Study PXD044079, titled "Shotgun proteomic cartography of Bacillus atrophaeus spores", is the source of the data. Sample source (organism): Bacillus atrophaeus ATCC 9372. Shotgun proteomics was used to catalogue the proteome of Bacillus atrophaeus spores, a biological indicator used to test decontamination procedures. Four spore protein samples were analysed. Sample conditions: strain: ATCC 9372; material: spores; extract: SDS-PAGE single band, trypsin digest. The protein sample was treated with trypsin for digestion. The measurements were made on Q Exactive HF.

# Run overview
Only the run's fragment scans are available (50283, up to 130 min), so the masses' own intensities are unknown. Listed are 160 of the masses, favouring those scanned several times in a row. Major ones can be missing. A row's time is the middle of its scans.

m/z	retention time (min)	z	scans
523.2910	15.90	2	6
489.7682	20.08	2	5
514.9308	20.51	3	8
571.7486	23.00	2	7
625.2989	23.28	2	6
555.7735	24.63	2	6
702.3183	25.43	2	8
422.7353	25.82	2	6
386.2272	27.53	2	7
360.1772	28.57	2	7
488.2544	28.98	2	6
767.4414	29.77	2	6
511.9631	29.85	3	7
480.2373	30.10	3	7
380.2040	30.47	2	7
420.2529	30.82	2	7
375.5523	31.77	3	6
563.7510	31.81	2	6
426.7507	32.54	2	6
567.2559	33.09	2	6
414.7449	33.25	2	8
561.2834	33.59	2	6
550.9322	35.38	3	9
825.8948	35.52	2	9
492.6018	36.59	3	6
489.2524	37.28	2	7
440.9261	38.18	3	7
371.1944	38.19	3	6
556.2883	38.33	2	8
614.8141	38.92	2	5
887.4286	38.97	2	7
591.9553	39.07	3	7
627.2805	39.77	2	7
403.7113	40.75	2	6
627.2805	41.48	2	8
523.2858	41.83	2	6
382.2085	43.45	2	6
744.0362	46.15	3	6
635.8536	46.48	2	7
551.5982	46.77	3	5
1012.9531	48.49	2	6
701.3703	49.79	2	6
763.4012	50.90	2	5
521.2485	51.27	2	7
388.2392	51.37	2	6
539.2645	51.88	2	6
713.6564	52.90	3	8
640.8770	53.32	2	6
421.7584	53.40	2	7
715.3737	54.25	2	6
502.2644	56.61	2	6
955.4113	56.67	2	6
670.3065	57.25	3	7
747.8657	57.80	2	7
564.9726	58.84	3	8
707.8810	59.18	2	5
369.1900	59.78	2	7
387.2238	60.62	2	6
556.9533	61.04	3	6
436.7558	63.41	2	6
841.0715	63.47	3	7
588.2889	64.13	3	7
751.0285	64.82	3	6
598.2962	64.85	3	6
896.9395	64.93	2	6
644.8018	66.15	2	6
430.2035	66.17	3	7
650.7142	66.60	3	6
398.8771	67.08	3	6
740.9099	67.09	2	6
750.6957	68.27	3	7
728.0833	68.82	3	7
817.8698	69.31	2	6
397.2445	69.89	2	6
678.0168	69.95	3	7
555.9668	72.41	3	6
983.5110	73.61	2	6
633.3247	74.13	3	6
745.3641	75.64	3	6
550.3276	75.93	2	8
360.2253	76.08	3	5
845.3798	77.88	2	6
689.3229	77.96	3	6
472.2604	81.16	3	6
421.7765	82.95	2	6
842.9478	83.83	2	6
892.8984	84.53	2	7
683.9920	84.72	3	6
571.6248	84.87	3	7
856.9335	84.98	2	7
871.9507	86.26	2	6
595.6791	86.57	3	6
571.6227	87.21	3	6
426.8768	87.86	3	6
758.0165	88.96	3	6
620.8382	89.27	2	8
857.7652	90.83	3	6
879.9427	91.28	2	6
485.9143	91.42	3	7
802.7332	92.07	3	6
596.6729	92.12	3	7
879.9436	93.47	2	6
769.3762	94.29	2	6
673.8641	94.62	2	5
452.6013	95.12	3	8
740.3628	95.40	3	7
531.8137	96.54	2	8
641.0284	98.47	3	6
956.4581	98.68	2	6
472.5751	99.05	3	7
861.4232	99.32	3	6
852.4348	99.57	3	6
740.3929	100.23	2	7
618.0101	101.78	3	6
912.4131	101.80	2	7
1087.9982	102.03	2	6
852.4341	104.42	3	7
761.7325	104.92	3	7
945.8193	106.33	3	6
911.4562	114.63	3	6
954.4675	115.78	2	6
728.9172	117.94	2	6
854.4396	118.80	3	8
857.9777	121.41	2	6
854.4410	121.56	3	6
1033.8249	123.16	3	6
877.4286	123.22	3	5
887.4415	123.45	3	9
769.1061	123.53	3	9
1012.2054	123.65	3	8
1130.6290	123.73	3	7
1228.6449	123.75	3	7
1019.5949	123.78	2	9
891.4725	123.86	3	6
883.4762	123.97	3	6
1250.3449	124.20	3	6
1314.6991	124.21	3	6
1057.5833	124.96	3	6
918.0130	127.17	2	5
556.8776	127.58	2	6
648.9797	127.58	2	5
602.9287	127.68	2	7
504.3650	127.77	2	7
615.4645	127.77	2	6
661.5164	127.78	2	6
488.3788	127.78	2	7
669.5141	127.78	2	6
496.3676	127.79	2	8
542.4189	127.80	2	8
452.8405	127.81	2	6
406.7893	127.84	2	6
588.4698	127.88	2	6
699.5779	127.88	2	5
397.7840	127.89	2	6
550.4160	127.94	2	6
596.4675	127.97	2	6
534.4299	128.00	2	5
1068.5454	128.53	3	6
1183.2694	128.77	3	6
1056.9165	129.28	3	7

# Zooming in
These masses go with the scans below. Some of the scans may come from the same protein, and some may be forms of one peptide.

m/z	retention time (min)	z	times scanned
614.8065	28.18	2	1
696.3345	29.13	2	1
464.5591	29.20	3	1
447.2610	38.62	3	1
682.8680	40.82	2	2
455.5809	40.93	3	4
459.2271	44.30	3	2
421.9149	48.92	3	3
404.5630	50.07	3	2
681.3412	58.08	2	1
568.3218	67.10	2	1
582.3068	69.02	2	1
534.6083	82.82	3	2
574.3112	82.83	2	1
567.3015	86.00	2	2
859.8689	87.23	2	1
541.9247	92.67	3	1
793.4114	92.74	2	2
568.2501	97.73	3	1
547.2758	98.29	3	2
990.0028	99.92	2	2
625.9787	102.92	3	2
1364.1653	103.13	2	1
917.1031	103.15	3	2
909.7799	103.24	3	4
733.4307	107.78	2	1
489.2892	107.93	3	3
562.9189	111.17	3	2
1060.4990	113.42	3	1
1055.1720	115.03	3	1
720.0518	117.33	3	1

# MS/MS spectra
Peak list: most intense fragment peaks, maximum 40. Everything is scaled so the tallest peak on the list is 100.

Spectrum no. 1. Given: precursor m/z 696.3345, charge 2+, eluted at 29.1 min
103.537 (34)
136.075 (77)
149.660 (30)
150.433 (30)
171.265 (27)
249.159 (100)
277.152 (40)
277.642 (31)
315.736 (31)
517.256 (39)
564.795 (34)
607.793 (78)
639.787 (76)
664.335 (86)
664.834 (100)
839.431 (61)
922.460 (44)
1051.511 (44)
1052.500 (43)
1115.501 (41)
Likeliest peptide: IYEM[Oxidation]SSNKTFR (confidence 90%)
Source protein: CotJC protein (BATR1942_10415, A0ABM5LYM1)
Interpreted peaks:
  136.075 Y immonium
  249.159 a(2)
  277.152 b(2)
  607.793 y(10)-CH4SO++
  639.787 y(10)++
  664.335 precursor-CH4SO++
  664.834 precursor-CH4SO++ isotope
  839.431 y(7)
  1051.511 y(9)-CH4SO
  1115.501 y(9)

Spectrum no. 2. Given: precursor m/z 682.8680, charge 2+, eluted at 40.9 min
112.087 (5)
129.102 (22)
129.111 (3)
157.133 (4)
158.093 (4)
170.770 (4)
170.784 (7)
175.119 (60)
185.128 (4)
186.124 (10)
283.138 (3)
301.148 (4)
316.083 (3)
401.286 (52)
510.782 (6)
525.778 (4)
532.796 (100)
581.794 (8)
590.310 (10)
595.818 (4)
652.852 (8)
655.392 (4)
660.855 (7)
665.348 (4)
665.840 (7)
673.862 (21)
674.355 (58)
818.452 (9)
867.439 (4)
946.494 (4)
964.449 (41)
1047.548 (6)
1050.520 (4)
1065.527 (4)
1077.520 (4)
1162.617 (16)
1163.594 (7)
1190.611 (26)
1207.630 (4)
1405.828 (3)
Likeliest peptide: GKDTQYRDLLR (confidence 99%)
Source protein: CotJC protein (BATR1942_10415, A0ABM5LYM1)
Interpreted peaks:
  112.087 R-NH3 immonium
  158.093 y(1)-NH3
  175.119 y(1)
  186.124 b(2)
  283.138 b(3)-H2O
  301.148 b(3)
  401.286 y(3)
  532.796 y(8)++
  581.794 y(9)-NH3++
  590.310 y(9)++
  595.818 b(10)++
  655.392 y(5)-NH3
  673.862 precursor-H2O++
  674.355 precursor-NH3++
  818.452 y(6)-NH3
  964.449 b(8)
  1047.548 y(8)-NH3
  1162.617 a(10)
  1190.611 b(10)

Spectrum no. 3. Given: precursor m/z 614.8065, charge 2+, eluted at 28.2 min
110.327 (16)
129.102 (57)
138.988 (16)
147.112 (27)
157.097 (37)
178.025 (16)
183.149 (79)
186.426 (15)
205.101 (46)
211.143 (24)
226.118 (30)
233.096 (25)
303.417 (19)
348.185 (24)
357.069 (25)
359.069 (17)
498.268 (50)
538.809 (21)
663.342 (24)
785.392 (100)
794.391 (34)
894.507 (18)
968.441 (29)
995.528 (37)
Likeliest peptide: TRIYEMSSNK (confidence 80%); alternatively other (confidence 20%)
Source protein: CotJC protein (BATR1942_10415, A0ABM5LYM1), if the peptide is right
Interpreted peaks:
  129.102 y(1)-H2O
  147.112 y(1)
  348.185 y(3)
  663.342 b(5)
  794.391 b(6)
  968.441 b(8)

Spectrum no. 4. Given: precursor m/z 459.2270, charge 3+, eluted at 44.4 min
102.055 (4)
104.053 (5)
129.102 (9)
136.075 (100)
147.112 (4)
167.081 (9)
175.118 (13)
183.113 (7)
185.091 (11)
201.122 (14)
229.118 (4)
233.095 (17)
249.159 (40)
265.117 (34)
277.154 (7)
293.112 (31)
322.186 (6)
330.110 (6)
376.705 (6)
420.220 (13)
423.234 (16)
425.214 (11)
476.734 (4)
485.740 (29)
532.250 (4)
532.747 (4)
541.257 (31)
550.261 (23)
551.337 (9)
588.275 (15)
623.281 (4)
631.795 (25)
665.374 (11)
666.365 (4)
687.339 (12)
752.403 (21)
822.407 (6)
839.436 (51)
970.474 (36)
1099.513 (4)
Against scan 1, the neutral mass is about 16.00 Da lighter. The peaks in common include scan 1's b(2) and y(7). Moved by the same mass, divided by the ion's charge: scan 1's y(9) to 1099.513, y(10)++ to 631.795.
Likeliest peptide: IYEMSSNKTFR (confidence 99%)
Source protein: CotJC protein (BATR1942_10415, A0ABM5LYM1)
Interpreted peaks:
  102.055 E immonium
  104.053 M immonium
  136.075 Y immonium
  175.118 y(1)
  249.159 a(2)
  265.117 internal-YE-CO
  277.154 b(2)
  293.112 internal-YE
  322.186 y(2)
  376.705 y(6)++
  420.220 y(7)++
  423.234 y(3)
  476.734 y(8)-H2O++
  485.740 y(8)++
  541.257 y(9)-H2O++
  550.261 y(9)++
  623.281 y(10)-NH3++
  631.795 y(10)++
  665.374 y(5)
  752.403 y(6)
  822.407 y(7)-NH3
  839.436 y(7)
  970.474 y(8)
  1099.513 y(9)

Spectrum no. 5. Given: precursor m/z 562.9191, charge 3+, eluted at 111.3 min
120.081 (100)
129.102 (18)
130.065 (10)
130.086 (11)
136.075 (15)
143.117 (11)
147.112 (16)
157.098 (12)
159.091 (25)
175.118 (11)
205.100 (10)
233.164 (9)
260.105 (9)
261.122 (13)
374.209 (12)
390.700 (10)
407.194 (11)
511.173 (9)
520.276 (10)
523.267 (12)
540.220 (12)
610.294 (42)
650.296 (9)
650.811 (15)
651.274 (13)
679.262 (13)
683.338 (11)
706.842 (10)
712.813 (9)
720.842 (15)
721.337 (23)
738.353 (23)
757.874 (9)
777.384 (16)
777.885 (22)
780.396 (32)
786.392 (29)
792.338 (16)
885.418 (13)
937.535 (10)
Likeliest peptide: TMMQYFFQSSNFR (confidence 90%)
Source protein: CotJC protein (BATR1942_10415, A0ABM5LYM1)
Interpreted peaks:
  120.081 F immonium
  136.075 Y immonium
  175.118 y(1)
  205.100 a(2)
  523.267 y(4)
  610.294 y(5)
  721.337 y(6)-NH3
  738.353 y(6)
  885.418 y(7)

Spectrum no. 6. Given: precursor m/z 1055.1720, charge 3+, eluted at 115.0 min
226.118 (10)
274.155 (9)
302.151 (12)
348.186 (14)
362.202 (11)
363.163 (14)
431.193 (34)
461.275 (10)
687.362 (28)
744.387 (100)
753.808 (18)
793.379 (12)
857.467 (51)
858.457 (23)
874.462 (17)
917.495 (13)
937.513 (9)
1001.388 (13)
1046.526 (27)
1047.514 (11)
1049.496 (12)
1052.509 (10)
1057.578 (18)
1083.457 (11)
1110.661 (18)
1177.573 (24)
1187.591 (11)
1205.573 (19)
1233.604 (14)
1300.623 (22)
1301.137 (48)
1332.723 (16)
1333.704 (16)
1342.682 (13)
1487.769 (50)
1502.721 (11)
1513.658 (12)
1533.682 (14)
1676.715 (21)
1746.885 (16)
Likeliest peptide: GIPGGQMANTEDVENYPGFESILGPELSNK (confidence 90%)
Source protein: Thioredoxin reductase (BATR1942_15300, A0ABM5M1P7)
Interpreted peaks:
  302.151 internal-PGF
  348.186 y(3)
  431.193 internal-PGFE
  461.275 y(4)
  687.362 y(6)
  744.387 y(7)
  857.467 y(8)
  1049.496 precursor-NH3+++
  1057.578 y(10)
  1333.704 y(12)
  1487.769 y(14)
  1513.658 b(15)
  1676.715 b(16)
  1746.885 y(16)-H2O

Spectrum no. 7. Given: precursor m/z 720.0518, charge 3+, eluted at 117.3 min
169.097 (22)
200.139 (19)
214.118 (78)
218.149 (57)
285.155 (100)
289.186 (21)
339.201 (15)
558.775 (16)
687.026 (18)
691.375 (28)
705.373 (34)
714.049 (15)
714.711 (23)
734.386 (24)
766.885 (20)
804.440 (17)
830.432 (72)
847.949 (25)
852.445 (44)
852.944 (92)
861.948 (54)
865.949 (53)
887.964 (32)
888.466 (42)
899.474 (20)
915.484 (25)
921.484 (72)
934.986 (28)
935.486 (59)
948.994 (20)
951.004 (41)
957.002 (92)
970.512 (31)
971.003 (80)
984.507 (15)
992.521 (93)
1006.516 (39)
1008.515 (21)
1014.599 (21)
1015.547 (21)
Likeliest peptide: not identified

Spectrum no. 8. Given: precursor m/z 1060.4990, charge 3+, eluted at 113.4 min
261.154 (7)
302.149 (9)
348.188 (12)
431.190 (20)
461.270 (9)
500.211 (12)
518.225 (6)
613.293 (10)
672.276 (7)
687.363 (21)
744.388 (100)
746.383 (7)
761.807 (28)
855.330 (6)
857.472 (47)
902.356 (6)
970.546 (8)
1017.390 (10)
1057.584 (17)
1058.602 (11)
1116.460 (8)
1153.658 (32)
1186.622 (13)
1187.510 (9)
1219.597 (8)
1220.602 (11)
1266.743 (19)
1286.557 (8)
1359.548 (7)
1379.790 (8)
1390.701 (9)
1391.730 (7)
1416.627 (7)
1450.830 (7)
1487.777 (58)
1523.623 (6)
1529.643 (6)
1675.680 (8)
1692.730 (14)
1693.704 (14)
Against scan 6, this peptide measures about 15.98 Da heavier. Shared peaks include that scan's y(3), y(4), y(6), y(7), y(8), y(10) and y(14). Moved by the same mass: scan 6's b(15) to 1529.643, b(16) to 1692.730.
Likeliest peptide: GIPGGQM[Oxidation]ANTEDVENYPGFESILGPELSNK (confidence 90%)
Source protein: Thioredoxin reductase (BATR1942_15300, A0ABM5M1P7)
Interpreted peaks:
  261.154 y(2)
  302.149 internal-PGF
  348.188 y(3)
  431.190 internal-PGFE
  461.270 y(4)
  518.225 internal-PGFES
  687.363 y(6)
  744.388 y(7)
  857.472 y(8)
  970.546 y(9)
  1057.584 y(10)
  1186.622 y(11)
  1187.510 b(12)
  1286.557 b(13)
  1390.701 y(13)
  1487.777 y(14)
  1529.643 b(15)
  1675.680 b(16)-NH3
  1692.730 b(16)

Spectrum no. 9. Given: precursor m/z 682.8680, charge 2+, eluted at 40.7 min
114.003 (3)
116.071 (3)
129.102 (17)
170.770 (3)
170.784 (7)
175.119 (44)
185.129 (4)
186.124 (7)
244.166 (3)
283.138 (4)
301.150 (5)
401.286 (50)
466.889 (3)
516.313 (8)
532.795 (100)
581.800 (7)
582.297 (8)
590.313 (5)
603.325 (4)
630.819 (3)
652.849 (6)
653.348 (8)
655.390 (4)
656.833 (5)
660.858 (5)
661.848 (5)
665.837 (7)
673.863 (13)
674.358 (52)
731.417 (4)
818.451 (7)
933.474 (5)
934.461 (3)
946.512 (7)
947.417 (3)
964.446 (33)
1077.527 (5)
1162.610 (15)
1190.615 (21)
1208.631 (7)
Same precursor as scan 2 and at about the same time. Shared peaks include that scan's b(2), b(3), b(8), b(10), y(1), y(3), y(8)++ and y(9)++.
Likeliest peptide: GKDTQYRDLLR (confidence 99%)
Source protein: CotJC protein (BATR1942_10415, A0ABM5LYM1)
Interpreted peaks:
  175.119 y(1)
  186.124 b(2)
  283.138 b(3)-H2O
  301.150 b(3)
  401.286 y(3)
  516.313 y(4)
  532.795 y(8)++
  581.800 y(9)-NH3++
  582.297 y(9)-NH3++ isotope
  590.313 y(9)++
  655.390 y(5)-NH3
  673.863 precursor-H2O++
  674.358 precursor-NH3++
  818.451 y(6)-NH3
  946.512 y(7)-NH3
  947.417 b(8)-NH3
  964.446 b(8)
  1077.527 b(9)
  1190.615 b(10)

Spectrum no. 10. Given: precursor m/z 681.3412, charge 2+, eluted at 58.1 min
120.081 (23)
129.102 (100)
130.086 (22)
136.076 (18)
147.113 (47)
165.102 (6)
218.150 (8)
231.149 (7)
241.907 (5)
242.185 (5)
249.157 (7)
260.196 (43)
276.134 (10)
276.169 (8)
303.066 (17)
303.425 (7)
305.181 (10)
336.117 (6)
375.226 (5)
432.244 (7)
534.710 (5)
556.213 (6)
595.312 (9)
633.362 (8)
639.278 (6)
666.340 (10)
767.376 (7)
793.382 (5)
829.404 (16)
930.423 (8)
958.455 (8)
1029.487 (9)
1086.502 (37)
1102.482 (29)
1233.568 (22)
Likeliest peptide: KFGAEYAYGDIK (confidence 99%)
Source protein: Thioredoxin reductase (BATR1942_15300, A0ABM5M1P7)
Interpreted peaks:
  120.081 F immonium
  129.102 y(1)-H2O
  130.086 y(1)-NH3
  136.076 Y immonium
  147.113 y(1)
  242.185 y(2)-H2O
  260.196 y(2)
  276.134 internal-FGA
  276.169 b(2)
  336.117 internal-YGD
  375.226 y(3)
  432.244 y(4)
  595.312 y(5)
  666.340 y(6)
  767.376 b(7)
  829.404 y(7)
  930.423 b(8)
  958.455 y(8)
  1029.487 y(9)
  1086.502 y(10)
  1102.482 b(10)
  1233.568 y(11)

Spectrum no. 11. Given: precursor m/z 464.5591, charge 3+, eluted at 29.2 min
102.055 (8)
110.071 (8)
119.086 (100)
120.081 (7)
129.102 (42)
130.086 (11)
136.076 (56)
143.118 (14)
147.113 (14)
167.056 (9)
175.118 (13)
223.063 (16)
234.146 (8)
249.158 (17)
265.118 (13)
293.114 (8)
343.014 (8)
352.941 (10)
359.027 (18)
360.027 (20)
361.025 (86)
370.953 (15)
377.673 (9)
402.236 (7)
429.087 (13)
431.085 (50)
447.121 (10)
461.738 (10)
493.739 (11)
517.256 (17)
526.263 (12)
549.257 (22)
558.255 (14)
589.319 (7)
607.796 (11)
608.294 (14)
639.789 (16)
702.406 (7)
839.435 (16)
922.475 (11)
Compared with scan 4, the neutral mass is about 16.00 Da heavier. Recurring here: that scan's y(1) and y(7). Shifted by that mass, divided by the ion's charge: that scan's y(8)++ to 493.739, y(9)++ to 558.255, y(10)++ to 639.789.
Likeliest peptide: IYEM[Oxidation]SSNKTFR (confidence 99%)
Source protein: CotJC protein (BATR1942_10415, A0ABM5LYM1)
Interpreted peaks:
  102.055 E immonium
  120.081 F immonium
  136.076 Y immonium
  175.118 y(1)
  249.158 a(2)
  461.738 y(8)-CH4SO++
  493.739 y(8)++
  549.257 y(9)-H2O++
  558.255 y(9)++
  639.789 y(10)++
  839.435 y(7)
  922.475 y(8)-CH4SO

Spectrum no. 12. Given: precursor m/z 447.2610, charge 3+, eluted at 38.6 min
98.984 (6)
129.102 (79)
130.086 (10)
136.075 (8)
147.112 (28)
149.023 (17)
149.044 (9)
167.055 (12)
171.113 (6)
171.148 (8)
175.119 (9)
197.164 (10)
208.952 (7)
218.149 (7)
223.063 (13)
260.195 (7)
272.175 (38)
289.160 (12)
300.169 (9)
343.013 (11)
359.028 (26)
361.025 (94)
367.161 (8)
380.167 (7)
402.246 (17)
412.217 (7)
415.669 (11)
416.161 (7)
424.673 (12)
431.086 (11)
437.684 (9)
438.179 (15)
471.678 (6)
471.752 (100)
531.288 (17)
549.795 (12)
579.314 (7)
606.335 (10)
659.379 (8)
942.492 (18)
Likeliest peptide: KIGVPGEKELGGR (confidence 99%)
Source protein: Thioredoxin reductase (BATR1942_15300, A0ABM5M1P7)
Interpreted peaks:
  175.119 y(1)
  289.160 y(3)
  402.246 y(4)
  412.217 internal-PGEK
  471.752 y(9)++
  531.288 y(5)
  549.795 y(11)++
  606.335 y(12)++
  659.379 y(6)
  942.492 y(9)

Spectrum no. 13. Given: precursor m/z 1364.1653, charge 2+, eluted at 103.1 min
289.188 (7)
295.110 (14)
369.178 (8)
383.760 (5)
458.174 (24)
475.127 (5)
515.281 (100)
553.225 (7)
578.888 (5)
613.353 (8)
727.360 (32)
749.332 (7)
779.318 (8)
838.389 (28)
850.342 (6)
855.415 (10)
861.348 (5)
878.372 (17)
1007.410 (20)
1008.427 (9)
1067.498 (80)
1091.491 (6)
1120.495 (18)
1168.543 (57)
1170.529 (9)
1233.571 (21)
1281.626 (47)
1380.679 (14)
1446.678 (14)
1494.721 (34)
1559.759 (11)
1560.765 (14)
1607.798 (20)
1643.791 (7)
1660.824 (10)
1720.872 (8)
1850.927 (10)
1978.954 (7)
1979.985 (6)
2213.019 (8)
Likeliest peptide: MYYYKEELINVITPDQPDPEAAK (confidence 99%)
Source protein: CotJC protein (BATR1942_10415, A0ABM5LYM1)
Interpreted peaks:
  289.188 y(3)
  295.110 b(2)
  369.178 internal-PEAA
  458.174 b(3)
  515.281 y(5)
  553.225 internal-PDQPD
  727.360 y(7)
  749.332 b(5)
  838.389 y(8)-NH3
  855.415 y(8)
  861.348 b(6)-NH3
  878.372 b(6)
  1007.410 b(7)
  1067.498 y(10)
  1120.495 b(8)
  1168.543 y(11)
  1233.571 b(9)
  1281.626 y(12)
  1380.679 y(13)
  1446.678 b(11)
  1494.721 y(14)
  1559.759 b(12)
  1560.765 b(12) isotope
  1607.798 y(15)
  1643.791 b(13)-NH3
  1660.824 b(13)
  2213.019 b(18)

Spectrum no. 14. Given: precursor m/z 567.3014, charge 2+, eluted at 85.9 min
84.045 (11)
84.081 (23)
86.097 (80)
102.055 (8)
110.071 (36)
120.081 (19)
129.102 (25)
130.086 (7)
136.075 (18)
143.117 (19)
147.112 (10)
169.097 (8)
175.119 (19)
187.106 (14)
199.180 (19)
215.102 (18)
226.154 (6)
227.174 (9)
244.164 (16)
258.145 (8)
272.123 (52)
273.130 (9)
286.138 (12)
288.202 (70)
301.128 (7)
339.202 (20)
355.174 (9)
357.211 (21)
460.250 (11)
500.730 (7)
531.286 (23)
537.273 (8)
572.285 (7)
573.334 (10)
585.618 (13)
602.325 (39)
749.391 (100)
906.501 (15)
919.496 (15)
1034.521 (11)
Likeliest peptide: VDGIFAAGDIR (confidence 99%)
Source protein: Thioredoxin reductase (BATR1942_15300, A0ABM5M1P7)
Interpreted peaks:
  86.097 L/I immonium
  120.081 F immonium
  175.119 y(1)
  187.106 a(2)
  215.102 b(2)
  272.123 b(3)
  286.138 internal-DGI
  288.202 y(2)
  460.250 y(4)
  531.286 y(5)
  602.325 y(6)
  749.391 y(7)
  919.496 y(9)
  1034.521 y(10)

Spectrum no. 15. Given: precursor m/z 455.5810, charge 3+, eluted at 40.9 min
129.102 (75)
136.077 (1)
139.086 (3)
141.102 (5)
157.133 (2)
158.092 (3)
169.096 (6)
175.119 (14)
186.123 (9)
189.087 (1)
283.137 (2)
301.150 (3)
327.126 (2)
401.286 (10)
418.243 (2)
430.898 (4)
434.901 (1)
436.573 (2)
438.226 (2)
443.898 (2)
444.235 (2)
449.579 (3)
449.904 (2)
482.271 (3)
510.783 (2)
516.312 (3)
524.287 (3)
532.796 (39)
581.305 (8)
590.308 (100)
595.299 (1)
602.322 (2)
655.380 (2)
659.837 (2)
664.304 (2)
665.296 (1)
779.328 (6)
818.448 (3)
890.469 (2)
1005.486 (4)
The same neutral mass as scan 2, at another charge and at about the same time. Shared peaks include that scan's b(2), b(3), y(1), y(3), y(8)++ and y(9)++.
Likeliest peptide: GKDTQYRDLLR (confidence 99%)
Source protein: CotJC protein (BATR1942_10415, A0ABM5LYM1)
Interpreted peaks:
  136.077 Y immonium
  158.092 y(1)-NH3
  169.096 b(2)-NH3
  175.119 y(1)
  186.123 b(2)
  283.137 b(3)-H2O
  301.150 b(3)
  401.286 y(3)
  418.243 y(6)++
  436.573 y(10)+++
  449.579 precursor-H2O+++
  449.904 precursor-NH3+++
  482.271 y(7)++
  516.312 y(4)
  524.287 y(8)-NH3++
  532.796 y(8)++
  581.305 y(9)-H2O++
  590.308 y(9)++
  818.448 y(6)-NH3

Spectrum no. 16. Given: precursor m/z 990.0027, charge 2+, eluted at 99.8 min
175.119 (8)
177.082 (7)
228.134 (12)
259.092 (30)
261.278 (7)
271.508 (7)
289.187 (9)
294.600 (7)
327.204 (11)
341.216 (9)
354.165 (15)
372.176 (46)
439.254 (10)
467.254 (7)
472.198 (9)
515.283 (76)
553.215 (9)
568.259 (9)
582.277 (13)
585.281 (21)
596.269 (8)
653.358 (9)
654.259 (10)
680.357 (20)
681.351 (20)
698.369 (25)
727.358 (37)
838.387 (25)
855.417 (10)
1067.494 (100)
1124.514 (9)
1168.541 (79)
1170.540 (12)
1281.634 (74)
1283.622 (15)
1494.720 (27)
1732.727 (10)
Against scan 13, this peptide measures about 748.33 Da lighter. Recurring here: scan 13's y(3), y(5), y(7), y(8), y(10), y(11), y(12) and y(14). Moved by the same mass: that scan's b(7) to 259.092 (b(2) here), b(8) to 372.176 (b(3) here), b(11) to 698.369 (b(6) here).
Likeliest peptide: EELINVITPDQPDPEAAK (confidence 99%)
Source protein: CotJC protein (BATR1942_10415, A0ABM5LYM1)
Interpreted peaks:
  228.134 internal-IN
  259.092 b(2)
  289.187 y(3)
  327.204 internal-INV
  341.216 internal-LIN
  354.165 b(3)-H2O
  372.176 b(3)
  467.254 b(4)-H2O
  515.283 y(5)
  582.277 b(5)-NH3
  680.357 b(6)-H2O
  681.351 b(6)-NH3
  698.369 b(6)
  727.358 y(7)
  838.387 y(8)-NH3
  855.417 y(8)
  1067.494 y(10)
  1168.541 y(11)
  1281.634 y(12)
  1494.720 y(14)

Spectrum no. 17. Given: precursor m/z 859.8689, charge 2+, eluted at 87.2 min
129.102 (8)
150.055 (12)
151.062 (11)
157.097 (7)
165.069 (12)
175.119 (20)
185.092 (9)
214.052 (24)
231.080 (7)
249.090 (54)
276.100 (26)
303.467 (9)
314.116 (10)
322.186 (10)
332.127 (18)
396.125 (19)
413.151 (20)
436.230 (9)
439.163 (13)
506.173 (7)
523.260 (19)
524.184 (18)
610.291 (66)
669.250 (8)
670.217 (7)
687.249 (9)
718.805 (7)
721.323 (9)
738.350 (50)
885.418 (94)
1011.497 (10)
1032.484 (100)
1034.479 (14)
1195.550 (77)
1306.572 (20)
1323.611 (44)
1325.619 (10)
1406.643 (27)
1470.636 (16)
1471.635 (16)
Against scan 5, this peptide measures about 31.99 Da heavier. Shared peaks include that scan's y(1), y(4), y(5), y(6) and y(7).
Likeliest peptide: TM[Oxidation]M[Oxidation]QYFFQSSNFR (confidence 99%)
Source protein: CotJC protein (BATR1942_10415, A0ABM5LYM1)
Interpreted peaks:
  175.119 y(1)
  185.092 b(2)-CH4SO
  231.080 b(2)-H2O
  249.090 b(2)
  276.100 internal-M[Oxidation]Q
  322.186 y(2)
  332.127 b(3)-CH4SO
  396.125 b(3)
  436.230 y(3)
  439.163 internal-M[Oxidation]QY
  506.173 b(4)-H2O
  523.260 y(4)
  524.184 b(4)
  610.291 y(5)
  670.217 b(5)-NH3
  687.249 b(5)
  721.323 y(6)-NH3
  738.350 y(6)
  885.418 y(7)
  1032.484 y(8)
  1195.550 y(9)
  1306.572 y(10)-NH3
  1323.611 y(10)
  1406.643 y(11)-CH4SO
  1470.636 y(11)
  1471.635 y(11) isotope

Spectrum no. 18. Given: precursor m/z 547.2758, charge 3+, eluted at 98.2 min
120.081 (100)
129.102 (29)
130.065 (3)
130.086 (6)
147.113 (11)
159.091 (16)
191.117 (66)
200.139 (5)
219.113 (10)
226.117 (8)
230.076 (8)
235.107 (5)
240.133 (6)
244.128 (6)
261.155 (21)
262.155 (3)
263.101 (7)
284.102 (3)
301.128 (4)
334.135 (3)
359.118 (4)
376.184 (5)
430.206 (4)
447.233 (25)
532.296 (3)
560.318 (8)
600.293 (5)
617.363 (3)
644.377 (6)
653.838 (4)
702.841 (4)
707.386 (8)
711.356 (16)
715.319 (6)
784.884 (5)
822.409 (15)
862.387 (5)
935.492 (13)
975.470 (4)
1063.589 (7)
Likeliest peptide: AFDNEKIDFIWNK (confidence 99%)
Source protein: Thioredoxin reductase (BATR1942_15300, A0ABM5M1P7)
Interpreted peaks:
  120.081 F immonium
  129.102 y(1)-H2O
  130.086 y(1)-NH3
  147.113 y(1)
  159.091 W immonium
  191.117 a(2)
  219.113 b(2)
  230.076 internal-DN
  235.107 internal-FD-CO
  244.128 y(2)-NH3
  261.155 y(2)
  263.101 internal-FD
  301.128 internal-WN
  334.135 b(3)
  359.118 internal-DNE
  376.184 internal-IDF
  430.206 y(3)-NH3
  447.233 y(3)
  532.296 y(8)++
  560.318 y(4)
  653.838 y(10)++
  702.841 y(11)-NH3++
  707.386 y(5)
  711.356 y(11)++
  784.884 y(12)++
  822.409 y(6)
  935.492 y(7)
  1063.589 y(8)

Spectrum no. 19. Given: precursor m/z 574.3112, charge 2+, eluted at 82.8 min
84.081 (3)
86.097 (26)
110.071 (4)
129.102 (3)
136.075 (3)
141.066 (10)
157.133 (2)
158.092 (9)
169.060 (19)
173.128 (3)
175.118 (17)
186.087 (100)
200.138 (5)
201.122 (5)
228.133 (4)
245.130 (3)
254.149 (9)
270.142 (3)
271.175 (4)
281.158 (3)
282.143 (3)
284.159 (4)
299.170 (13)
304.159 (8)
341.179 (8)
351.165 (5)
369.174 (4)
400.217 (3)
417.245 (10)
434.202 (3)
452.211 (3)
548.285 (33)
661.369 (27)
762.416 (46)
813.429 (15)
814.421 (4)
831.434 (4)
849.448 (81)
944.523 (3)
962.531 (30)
Likeliest peptide: ANLSTLMIER (confidence 99%)
Source protein: Thioredoxin reductase (BATR1942_15300, A0ABM5M1P7)
Interpreted peaks:
  86.097 L/I immonium
  158.092 a(2)
  169.060 b(2)-NH3
  173.128 internal-LS-CO
  175.118 y(1)
  186.087 b(2)
  200.138 internal-NL-CO
  201.122 internal-LS
  228.133 internal-NL
  245.130 internal-LM
  271.175 a(3)
  281.158 b(3)-H2O
  282.143 b(3)-NH3
  299.170 b(3)
  304.159 y(2)
  369.174 b(4)-NH3
  400.217 y(3)-NH3
  417.245 y(3)
  548.285 y(4)
  661.369 y(5)
  762.416 y(6)
  831.434 y(7)-H2O
  849.448 y(7)
  944.523 y(8)-H2O
  962.531 y(8)

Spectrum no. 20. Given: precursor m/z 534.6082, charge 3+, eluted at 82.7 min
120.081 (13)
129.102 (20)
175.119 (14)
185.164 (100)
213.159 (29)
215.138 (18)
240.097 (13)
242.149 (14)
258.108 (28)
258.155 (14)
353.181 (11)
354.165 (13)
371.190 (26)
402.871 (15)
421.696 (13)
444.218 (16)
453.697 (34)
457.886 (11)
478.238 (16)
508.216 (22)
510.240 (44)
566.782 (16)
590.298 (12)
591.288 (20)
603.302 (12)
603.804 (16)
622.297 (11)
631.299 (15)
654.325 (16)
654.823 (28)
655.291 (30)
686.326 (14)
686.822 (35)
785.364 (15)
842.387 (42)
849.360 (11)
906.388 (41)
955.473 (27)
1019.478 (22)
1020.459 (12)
Likeliest peptide: VLQEILGGHFGEM[Oxidation]R (confidence 99%)
Source protein: CotJC protein (BATR1942_10415, A0ABM5LYM1)
Interpreted peaks:
  120.081 F immonium
  175.119 y(1)
  185.164 a(2)
  213.159 b(2)
  240.097 internal-QE-H2O
  242.149 internal-LQ
  258.108 internal-QE
  258.155 y(2)-CH4SO
  353.181 internal-LQE-H2O
  371.190 internal-LQE
  421.696 y(8)-CH4SO++
  444.218 y(4)-CH4SO
  453.697 y(8)++
  478.238 y(9)-CH4SO++
  508.216 y(4)
  510.240 y(9)++
  566.782 y(10)++
  591.288 y(5)-CH4SO
  622.297 y(11)-H2O++
  631.299 y(11)++
  655.291 y(5)
  686.326 y(12)-H2O++
  686.822 y(12)-NH3++
  785.364 y(7)-CH4SO
  842.387 y(8)-CH4SO
  849.360 y(7)
  906.388 y(8)
  955.473 y(9)-CH4SO
  1019.478 y(9)

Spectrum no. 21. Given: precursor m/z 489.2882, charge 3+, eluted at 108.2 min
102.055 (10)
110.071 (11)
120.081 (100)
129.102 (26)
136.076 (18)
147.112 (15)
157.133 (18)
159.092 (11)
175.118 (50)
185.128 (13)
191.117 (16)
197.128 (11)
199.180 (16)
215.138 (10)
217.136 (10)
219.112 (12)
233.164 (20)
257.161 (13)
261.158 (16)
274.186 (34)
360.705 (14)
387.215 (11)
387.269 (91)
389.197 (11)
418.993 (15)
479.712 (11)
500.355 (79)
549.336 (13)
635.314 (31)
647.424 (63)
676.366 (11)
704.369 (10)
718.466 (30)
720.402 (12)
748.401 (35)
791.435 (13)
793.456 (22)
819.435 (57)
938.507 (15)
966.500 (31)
Likeliest peptide: TFRETLAFLIVR (confidence 99%)
Source protein: CotJC protein (BATR1942_10415, A0ABM5LYM1)
Interpreted peaks:
  102.055 E immonium
  120.081 F immonium
  157.133 internal-LA-CO
  175.118 y(1)
  185.128 internal-LA
  191.117 internal-AF-CO
  197.128 internal-TL-H2O
  215.138 internal-TL
  219.112 internal-AF
  233.164 internal-FL-CO
  257.161 y(2)-NH3
  261.158 internal-FL
  274.186 y(2)
  387.215 b(3)-H2O
  387.269 y(3)
  500.355 y(4)
  635.314 b(5)
  647.424 y(5)
  718.466 y(6)
  720.402 a(6)
  748.401 b(6)
  791.435 a(7)
  819.435 b(7)
  938.507 a(8)
  966.500 b(8)

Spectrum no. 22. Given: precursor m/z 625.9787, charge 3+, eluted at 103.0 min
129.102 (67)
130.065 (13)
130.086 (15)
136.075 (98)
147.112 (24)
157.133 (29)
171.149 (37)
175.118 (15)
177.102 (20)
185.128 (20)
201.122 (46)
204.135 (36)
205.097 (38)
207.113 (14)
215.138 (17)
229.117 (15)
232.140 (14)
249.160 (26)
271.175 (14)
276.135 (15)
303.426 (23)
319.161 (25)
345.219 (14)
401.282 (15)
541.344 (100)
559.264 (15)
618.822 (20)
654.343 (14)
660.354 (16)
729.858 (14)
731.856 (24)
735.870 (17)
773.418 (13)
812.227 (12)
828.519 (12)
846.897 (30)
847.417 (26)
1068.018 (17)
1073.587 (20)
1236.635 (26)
Likeliest peptide: FGAEYAYGDIKEIVDGK selected as M+1 (confidence 99%)
Source protein: Thioredoxin reductase (BATR1942_15300, A0ABM5M1P7)
Interpreted peaks:
  129.102 y(1)-H2O
  130.086 y(1)-NH3
  136.075 Y immonium
  147.112 y(1)
  177.102 a(2)
  204.135 y(2)
  205.097 b(2)
  276.135 b(3)
  319.161 y(3)
  618.822 y(11)++
  654.343 y(12)++
  660.354 y(6)
  735.870 y(13)++
  1073.587 y(10)
  1236.635 y(11)

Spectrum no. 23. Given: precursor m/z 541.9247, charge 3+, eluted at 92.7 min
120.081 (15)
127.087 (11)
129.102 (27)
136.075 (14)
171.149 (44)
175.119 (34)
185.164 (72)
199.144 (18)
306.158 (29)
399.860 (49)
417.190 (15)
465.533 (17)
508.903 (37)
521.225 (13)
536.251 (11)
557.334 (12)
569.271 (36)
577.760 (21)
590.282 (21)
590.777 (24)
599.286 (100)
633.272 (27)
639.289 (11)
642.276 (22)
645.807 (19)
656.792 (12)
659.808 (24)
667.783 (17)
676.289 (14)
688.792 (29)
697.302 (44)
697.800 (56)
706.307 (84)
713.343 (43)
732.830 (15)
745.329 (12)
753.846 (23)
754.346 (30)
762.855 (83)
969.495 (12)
Likeliest peptide: no reliable match

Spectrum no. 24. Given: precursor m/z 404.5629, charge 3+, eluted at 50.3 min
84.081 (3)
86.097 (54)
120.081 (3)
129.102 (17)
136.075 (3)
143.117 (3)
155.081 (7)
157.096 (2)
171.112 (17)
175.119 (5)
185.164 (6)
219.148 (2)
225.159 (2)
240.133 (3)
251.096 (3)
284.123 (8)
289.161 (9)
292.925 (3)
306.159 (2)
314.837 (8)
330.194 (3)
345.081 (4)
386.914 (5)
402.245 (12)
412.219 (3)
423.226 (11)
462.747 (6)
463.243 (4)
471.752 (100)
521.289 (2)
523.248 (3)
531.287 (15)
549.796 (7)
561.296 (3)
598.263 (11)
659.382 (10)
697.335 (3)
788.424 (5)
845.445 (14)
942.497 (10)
Against scan 12, the neutral mass is about 128.09 Da lighter. The peaks in common include scan 12's y(1), y(3), y(4), y(5), y(6), y(9), y(9)++ and y(11)++.
Likeliest peptide: IGVPGEKELGGR (confidence 99%)
Source protein: Thioredoxin reductase (BATR1942_15300, A0ABM5M1P7)
Interpreted peaks:
  84.081 K-NH3 immonium
  86.097 L/I immonium
  129.102 internal-GV-CO
  143.117 a(2)
  155.081 internal-PG
  157.096 internal-GV
  171.112 b(2)
  175.119 y(1)
  284.123 internal-PGE
  289.161 y(3)
  314.837 y(9)+++
  330.194 y(6)++
  402.245 y(4)
  412.219 internal-PGEK
  423.226 y(8)++
  462.747 y(9)-H2O++
  463.243 y(9)-NH3++
  471.752 y(9)++
  521.289 y(10)++
  531.287 y(5)
  549.796 y(11)++
  659.382 y(6)
  788.424 y(7)
  845.445 y(8)
  942.497 y(9)

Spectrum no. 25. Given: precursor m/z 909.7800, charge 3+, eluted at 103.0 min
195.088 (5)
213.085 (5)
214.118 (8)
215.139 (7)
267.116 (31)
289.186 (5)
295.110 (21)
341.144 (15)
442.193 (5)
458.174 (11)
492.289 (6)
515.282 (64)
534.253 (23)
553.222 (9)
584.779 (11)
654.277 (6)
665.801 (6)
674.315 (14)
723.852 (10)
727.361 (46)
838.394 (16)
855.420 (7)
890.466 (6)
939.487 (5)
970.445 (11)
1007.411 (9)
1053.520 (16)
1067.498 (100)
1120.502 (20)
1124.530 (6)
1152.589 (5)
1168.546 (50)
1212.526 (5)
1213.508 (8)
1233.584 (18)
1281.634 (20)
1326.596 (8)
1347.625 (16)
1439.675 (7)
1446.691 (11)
Same neutral mass as scan 13, in a different charge state and at about the same time. The peaks in common include that scan's b(11), y(3), y(5), y(7), y(8), y(10), y(11) and y(12).
Likeliest peptide: MYYYKEELINVITPDQPDPEAAK (confidence 99%)
Source protein: CotJC protein (BATR1942_10415, A0ABM5LYM1)
Interpreted peaks:
  213.085 internal-PD
  214.118 internal-NV
  215.139 internal-IT
  267.116 a(2)
  289.186 y(3)
  295.110 b(2)
  341.144 internal-PDQ
  442.193 internal-TPDQ
  458.174 b(3)
  515.282 y(5)
  534.253 y(10)++
  553.222 internal-PDQPD
  584.779 y(11)++
  665.801 b(10)-NH3++
  674.315 b(10)++
  723.852 b(11)++
  727.361 y(7)
  838.394 y(8)-NH3
  855.420 y(8)
  970.445 y(9)
  1007.411 b(7)
  1067.498 y(10)
  1120.502 b(8)
  1168.546 y(11)
  1233.584 b(9)
  1281.634 y(12)
  1347.625 b(10)
  1446.691 b(11)

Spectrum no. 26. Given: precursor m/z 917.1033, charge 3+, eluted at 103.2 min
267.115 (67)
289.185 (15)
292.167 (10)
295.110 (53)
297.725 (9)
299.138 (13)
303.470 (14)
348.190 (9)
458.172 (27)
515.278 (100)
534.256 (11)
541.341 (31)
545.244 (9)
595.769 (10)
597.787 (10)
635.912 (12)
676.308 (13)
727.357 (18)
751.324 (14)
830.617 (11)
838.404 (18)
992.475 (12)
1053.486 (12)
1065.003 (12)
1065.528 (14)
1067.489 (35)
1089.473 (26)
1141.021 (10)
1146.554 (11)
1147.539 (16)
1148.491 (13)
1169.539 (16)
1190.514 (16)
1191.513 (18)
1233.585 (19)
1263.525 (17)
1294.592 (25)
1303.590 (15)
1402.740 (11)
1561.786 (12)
Likeliest peptide: MYYYKEELINVITPDQPDPEAAK with a sodium ion in place of a proton (+21.982 Da); the site is not settled (confidence 40%); alternatively other (confidence 60%)
Source protein: CotJC protein (BATR1942_10415, A0ABM5LYM1), if the peptide is right
Interpreted peaks:
  267.115 a(2)
  289.185 y(3)
  295.110 b(2)
  458.172 b(3)
  515.278 y(5)
  545.244 y(10)++
  595.769 y(11)++
  727.357 y(7)
  838.404 y(8)-NH3
  992.475 y(18)-NH3++
  1089.473 y(10)
  1146.554 y(20)++
  1190.514 y(11)
  1191.513 y(11) isotope
  1233.585 b(9)
  1303.590 y(12)

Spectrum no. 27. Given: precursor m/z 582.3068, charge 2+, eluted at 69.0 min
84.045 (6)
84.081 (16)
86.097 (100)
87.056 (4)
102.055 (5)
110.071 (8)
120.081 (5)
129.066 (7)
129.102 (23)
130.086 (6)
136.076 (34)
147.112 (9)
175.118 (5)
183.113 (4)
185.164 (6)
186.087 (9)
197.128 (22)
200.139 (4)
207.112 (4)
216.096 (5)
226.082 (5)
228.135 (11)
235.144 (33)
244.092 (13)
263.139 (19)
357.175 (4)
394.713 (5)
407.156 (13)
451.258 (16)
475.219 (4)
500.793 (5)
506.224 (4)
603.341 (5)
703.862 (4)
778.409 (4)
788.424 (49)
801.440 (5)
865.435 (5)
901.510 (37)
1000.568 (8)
Compared with scan 19, this peptide measures about 15.99 Da heavier. The peaks in common include scan 19's b(2) and y(1). Moved by the same mass: scan 19's y(6) to 778.409, y(7) to 865.435.
Likeliest peptide: ANLSTLM[Oxidation]IER (confidence 90%)
Source protein: Thioredoxin reductase (BATR1942_15300, A0ABM5M1P7)
Interpreted peaks:
  84.045 E-H2O immonium
  86.097 L/I immonium
  87.056 N immonium
  102.055 E immonium
  175.118 y(1)
  186.087 b(2)
  778.409 y(6)
  865.435 y(7)

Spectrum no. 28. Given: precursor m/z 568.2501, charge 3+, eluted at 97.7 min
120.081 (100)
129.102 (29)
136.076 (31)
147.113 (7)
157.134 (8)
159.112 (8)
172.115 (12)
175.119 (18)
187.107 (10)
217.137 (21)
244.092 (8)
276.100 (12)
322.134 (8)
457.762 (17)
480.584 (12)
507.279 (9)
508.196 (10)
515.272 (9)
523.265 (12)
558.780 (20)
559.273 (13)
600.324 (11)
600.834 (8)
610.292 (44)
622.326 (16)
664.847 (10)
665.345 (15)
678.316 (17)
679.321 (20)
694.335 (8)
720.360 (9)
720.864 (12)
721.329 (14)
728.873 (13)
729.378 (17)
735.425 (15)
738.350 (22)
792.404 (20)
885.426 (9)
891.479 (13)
Relative to scan 17, this peptide measures about 15.99 Da lighter. Recurring here: that scan's y(1), y(4), y(5), y(6) and y(7). Shifted by that mass: scan 17's b(4) to 508.196.
Likeliest peptide: TMM[Oxidation]QYFFQSSNFR (confidence 55%); alternatively TM[Oxidation]MQYFFQSSNFR (confidence 40%)
These differ only in where the modification sits.
Source protein: CotJC protein (BATR1942_10415, A0ABM5LYM1)
Interpreted peaks, assuming the first:
  120.081 F immonium
  136.076 Y immonium
  175.119 y(1)
  508.196 b(4)
  523.265 y(4)
  610.292 y(5)
  721.329 y(6)-NH3
  738.350 y(6)
  885.426 y(7)

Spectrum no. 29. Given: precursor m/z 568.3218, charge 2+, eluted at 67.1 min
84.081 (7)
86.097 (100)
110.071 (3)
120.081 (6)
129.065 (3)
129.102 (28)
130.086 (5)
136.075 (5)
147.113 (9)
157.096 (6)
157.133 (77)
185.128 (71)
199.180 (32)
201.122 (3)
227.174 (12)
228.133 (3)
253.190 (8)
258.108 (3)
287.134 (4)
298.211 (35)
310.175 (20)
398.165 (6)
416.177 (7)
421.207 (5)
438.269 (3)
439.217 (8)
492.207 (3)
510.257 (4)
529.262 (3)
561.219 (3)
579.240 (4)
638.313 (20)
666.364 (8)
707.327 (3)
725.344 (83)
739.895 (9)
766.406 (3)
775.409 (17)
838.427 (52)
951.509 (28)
Likeliest peptide: AIIISAGAEYK (confidence 99%)
Source protein: Thioredoxin reductase (BATR1942_15300, A0ABM5M1P7)
Interpreted peaks:
  84.081 K-NH3 immonium
  86.097 L/I immonium
  129.065 internal-AG
  129.102 y(1)-H2O
  130.086 y(1)-NH3
  136.075 Y immonium
  147.113 y(1)
  157.133 a(2)
  185.128 b(2)
  199.180 internal-II-CO
  201.122 internal-IS
  227.174 internal-II
  258.108 internal-GAE
  287.134 internal-SAGA
  298.211 b(3)
  310.175 y(2)
  421.207 y(3)-H2O
  439.217 y(3)
  510.257 y(4)
  638.313 y(6)
  707.327 y(7)-H2O
  725.344 y(7)
  838.427 y(8)
  951.509 y(9)

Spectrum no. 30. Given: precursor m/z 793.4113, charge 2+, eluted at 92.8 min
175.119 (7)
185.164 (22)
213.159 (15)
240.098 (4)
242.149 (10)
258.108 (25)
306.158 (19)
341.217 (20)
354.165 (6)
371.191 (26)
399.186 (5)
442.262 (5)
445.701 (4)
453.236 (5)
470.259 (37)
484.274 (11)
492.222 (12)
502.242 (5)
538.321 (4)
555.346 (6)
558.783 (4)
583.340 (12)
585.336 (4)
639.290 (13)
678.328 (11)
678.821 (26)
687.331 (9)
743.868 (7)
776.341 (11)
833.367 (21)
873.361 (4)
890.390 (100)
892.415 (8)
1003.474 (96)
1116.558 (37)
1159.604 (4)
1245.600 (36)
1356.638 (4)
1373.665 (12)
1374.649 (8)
Relative to scan 20, this peptide measures about 15.99 Da lighter. The peaks in common include that scan's b(2) and y(1). Shifted by that mass, divided by the ion's charge: scan 20's y(4) to 492.222, y(5) to 639.290, y(7) to 833.367, y(8) to 890.390, y(8)++ to 445.701.
Likeliest peptide: VLQEILGGHFGEMR (confidence 99%)
Source protein: CotJC protein (BATR1942_10415, A0ABM5LYM1)
Interpreted peaks:
  175.119 y(1)
  185.164 a(2)
  213.159 b(2)
  240.098 internal-QE-H2O
  242.149 internal-LQ
  258.108 internal-QE
  306.158 y(2)
  341.217 b(3)
  371.191 internal-LQE
  442.262 a(4)
  445.701 y(8)++
  453.236 b(4)-NH3
  470.259 b(4)
  484.274 internal-LQEI
  492.222 y(4)
  502.242 y(9)++
  555.346 a(5)
  558.783 y(10)++
  583.340 b(5)
  639.290 y(5)
  678.328 y(12)-H2O++
  678.821 y(12)-NH3++
  687.331 y(12)++
  743.868 y(13)++
  776.341 y(6)
  833.367 y(7)
  873.361 y(8)-NH3
  890.390 y(8)
  1003.474 y(9)
  1116.558 y(10)
  1245.600 y(11)
  1356.638 y(12)-NH3
  1373.665 y(12)

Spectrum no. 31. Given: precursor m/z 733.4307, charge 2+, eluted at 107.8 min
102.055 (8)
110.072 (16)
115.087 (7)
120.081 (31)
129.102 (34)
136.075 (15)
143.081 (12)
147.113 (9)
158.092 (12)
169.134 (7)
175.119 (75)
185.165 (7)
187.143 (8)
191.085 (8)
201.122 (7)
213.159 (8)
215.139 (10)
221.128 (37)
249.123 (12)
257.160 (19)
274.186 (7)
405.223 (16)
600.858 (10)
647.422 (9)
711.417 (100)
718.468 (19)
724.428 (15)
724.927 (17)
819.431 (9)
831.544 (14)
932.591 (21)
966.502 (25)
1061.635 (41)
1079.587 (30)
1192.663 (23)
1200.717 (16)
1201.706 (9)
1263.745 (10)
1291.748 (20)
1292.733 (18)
Same neutral mass as scan 21, in a different charge state and at about the same time. Shared peaks include that scan's b(7), b(8), y(1), y(2) and y(5).
Likeliest peptide: TFRETLAFLIVR (confidence 99%)
Source protein: CotJC protein (BATR1942_10415, A0ABM5LYM1)
Interpreted peaks:
  102.055 E immonium
  120.081 F immonium
  158.092 y(1)-NH3
  175.119 y(1)
  185.165 internal-IV-CO
  187.143 internal-TL-CO
  213.159 internal-IV
  215.139 internal-TL
  221.128 a(2)
  249.123 b(2)
  257.160 y(2)-NH3
  274.186 y(2)
  405.223 b(3)
  600.858 y(10)-NH3++
  647.422 y(5)
  724.428 precursor-H2O++
  724.927 precursor-H2O++ isotope
  819.431 b(7)
  831.544 y(7)
  932.591 y(8)
  966.502 b(8)
  1061.635 y(9)
  1079.587 b(9)
  1192.663 b(10)
  1200.717 y(10)-NH3
  1263.745 a(11)
  1291.748 b(11)

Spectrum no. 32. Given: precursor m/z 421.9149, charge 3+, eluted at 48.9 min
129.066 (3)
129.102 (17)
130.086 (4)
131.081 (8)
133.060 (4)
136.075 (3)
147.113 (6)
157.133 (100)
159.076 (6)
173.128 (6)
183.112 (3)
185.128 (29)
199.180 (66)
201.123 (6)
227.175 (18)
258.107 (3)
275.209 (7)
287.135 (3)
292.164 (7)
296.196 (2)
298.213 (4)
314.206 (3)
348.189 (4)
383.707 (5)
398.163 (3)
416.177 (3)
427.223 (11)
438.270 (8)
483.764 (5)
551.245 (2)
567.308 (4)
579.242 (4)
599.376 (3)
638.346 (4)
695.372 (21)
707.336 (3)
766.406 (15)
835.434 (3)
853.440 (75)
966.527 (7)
Relative to scan 29, this peptide measures about 128.09 Da heavier. The peaks in common include scan 29's b(2), b(3) and y(1). Shifted by that mass: scan 29's y(2) to 438.270 (y(3) here), y(3) to 567.308 (y(4) here), y(4) to 638.346 (y(5) here), y(6) to 766.406 (y(7) here), y(7) to 853.440 (y(8) here).
Likeliest peptide: AIIISAGAEYKK (confidence 99%)
Source protein: Thioredoxin reductase (BATR1942_15300, A0ABM5M1P7)
Interpreted peaks:
  129.066 internal-AG
  129.102 y(1)-H2O
  130.086 y(1)-NH3
  131.081 internal-SA-CO
  136.075 Y immonium
  147.113 y(1)
  157.133 a(2)
  159.076 internal-SA
  173.128 internal-IS-CO
  183.112 internal-IS-H2O
  185.128 b(2)
  199.180 internal-II-CO
  201.123 internal-IS
  227.175 internal-II
  258.107 internal-GAE
  275.209 y(2)
  287.135 internal-SAGA
  292.164 internal-YK
  296.196 internal-IIS-H2O
  298.213 b(3)
  314.206 internal-IIS
  348.189 y(6)++
  383.707 y(7)++
  427.223 y(8)++
  438.270 y(3)
  483.764 y(9)++
  567.308 y(4)
  638.346 y(5)
  695.372 y(6)
  766.406 y(7)
  835.434 y(8)-H2O
  853.440 y(8)
  966.527 y(9)

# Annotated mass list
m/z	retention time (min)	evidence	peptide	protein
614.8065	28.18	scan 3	TRIYEMSSNK (uncertain)	CotJC protein (A0ABM5LYM1), if the peptide is right
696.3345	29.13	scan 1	IYEM[Oxidation]SSNKTFR	CotJC protein (A0ABM5LYM1)
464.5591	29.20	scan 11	IYEM[Oxidation]SSNKTFR	CotJC protein (A0ABM5LYM1)
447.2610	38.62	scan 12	KIGVPGEKELGGR	Thioredoxin reductase (A0ABM5M1P7)
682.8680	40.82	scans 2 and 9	GKDTQYRDLLR	CotJC protein (A0ABM5LYM1)
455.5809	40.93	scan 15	GKDTQYRDLLR	CotJC protein (A0ABM5LYM1)
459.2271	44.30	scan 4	IYEMSSNKTFR	CotJC protein (A0ABM5LYM1)
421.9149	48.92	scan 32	AIIISAGAEYKK	Thioredoxin reductase (A0ABM5M1P7)
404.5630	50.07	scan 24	IGVPGEKELGGR	Thioredoxin reductase (A0ABM5M1P7)
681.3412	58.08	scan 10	KFGAEYAYGDIK	Thioredoxin reductase (A0ABM5M1P7)
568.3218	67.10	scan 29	AIIISAGAEYK	Thioredoxin reductase (A0ABM5M1P7)
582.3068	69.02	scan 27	ANLSTLM[Oxidation]IER	Thioredoxin reductase (A0ABM5M1P7)
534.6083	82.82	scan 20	VLQEILGGHFGEM[Oxidation]R	CotJC protein (A0ABM5LYM1)
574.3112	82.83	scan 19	ANLSTLMIER	Thioredoxin reductase (A0ABM5M1P7)
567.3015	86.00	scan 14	VDGIFAAGDIR	Thioredoxin reductase (A0ABM5M1P7)
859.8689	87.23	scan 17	TM[Oxidation]M[Oxidation]QYFFQSSNFR	CotJC protein (A0ABM5LYM1)
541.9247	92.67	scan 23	unknown	-
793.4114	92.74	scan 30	VLQEILGGHFGEMR	CotJC protein (A0ABM5LYM1)
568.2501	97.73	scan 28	TMM[Oxidation]QYFFQSSNFR (site uncertain)	CotJC protein (A0ABM5LYM1)
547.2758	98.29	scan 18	AFDNEKIDFIWNK	Thioredoxin reductase (A0ABM5M1P7)
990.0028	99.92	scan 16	EELINVITPDQPDPEAAK	CotJC protein (A0ABM5LYM1)
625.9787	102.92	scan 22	FGAEYAYGDIKEIVDGK selected as M+1	Thioredoxin reductase (A0ABM5M1P7)
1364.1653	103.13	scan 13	MYYYKEELINVITPDQPDPEAAK	CotJC protein (A0ABM5LYM1)
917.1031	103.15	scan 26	MYYYKEELINVITPDQPDPEAAK and a sodium ion in place of a proton (+21.982 Da), position not fixed by the fragments (only a guess)	CotJC protein (A0ABM5LYM1), if the peptide is right
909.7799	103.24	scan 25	MYYYKEELINVITPDQPDPEAAK	CotJC protein (A0ABM5LYM1)
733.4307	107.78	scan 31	TFRETLAFLIVR	CotJC protein (A0ABM5LYM1)
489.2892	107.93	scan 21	TFRETLAFLIVR	CotJC protein (A0ABM5LYM1)
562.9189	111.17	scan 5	TMMQYFFQSSNFR	CotJC protein (A0ABM5LYM1)
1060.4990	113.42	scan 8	GIPGGQM[Oxidation]ANTEDVENYPGFESILGPELSNK	Thioredoxin reductase (A0ABM5M1P7)
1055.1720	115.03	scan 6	GIPGGQMANTEDVENYPGFESILGPELSNK	Thioredoxin reductase (A0ABM5M1P7)
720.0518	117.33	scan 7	unknown	-

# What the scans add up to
- Scans 1, 2, 4, 5, 9, 11, 13, 15, 16, 17, 20, 21, 25, 28, 30 and 31: 7 peptides of CotJC protein (BATR1942_10415, A0ABM5LYM1). These scans cover residues 1-61 and 162-181 of its 285 residues. Scans 3 and 26 may belong here too.
- Scans 6, 8, 10, 12, 14, 18, 19, 22, 24, 27, 29 and 32: 10 peptides of Thioredoxin reductase (BATR1942_15300, A0ABM5M1P7). These scans cover residues 28-67, 74-91, 107-130, 190-202 and 270-280 of its 316 residues.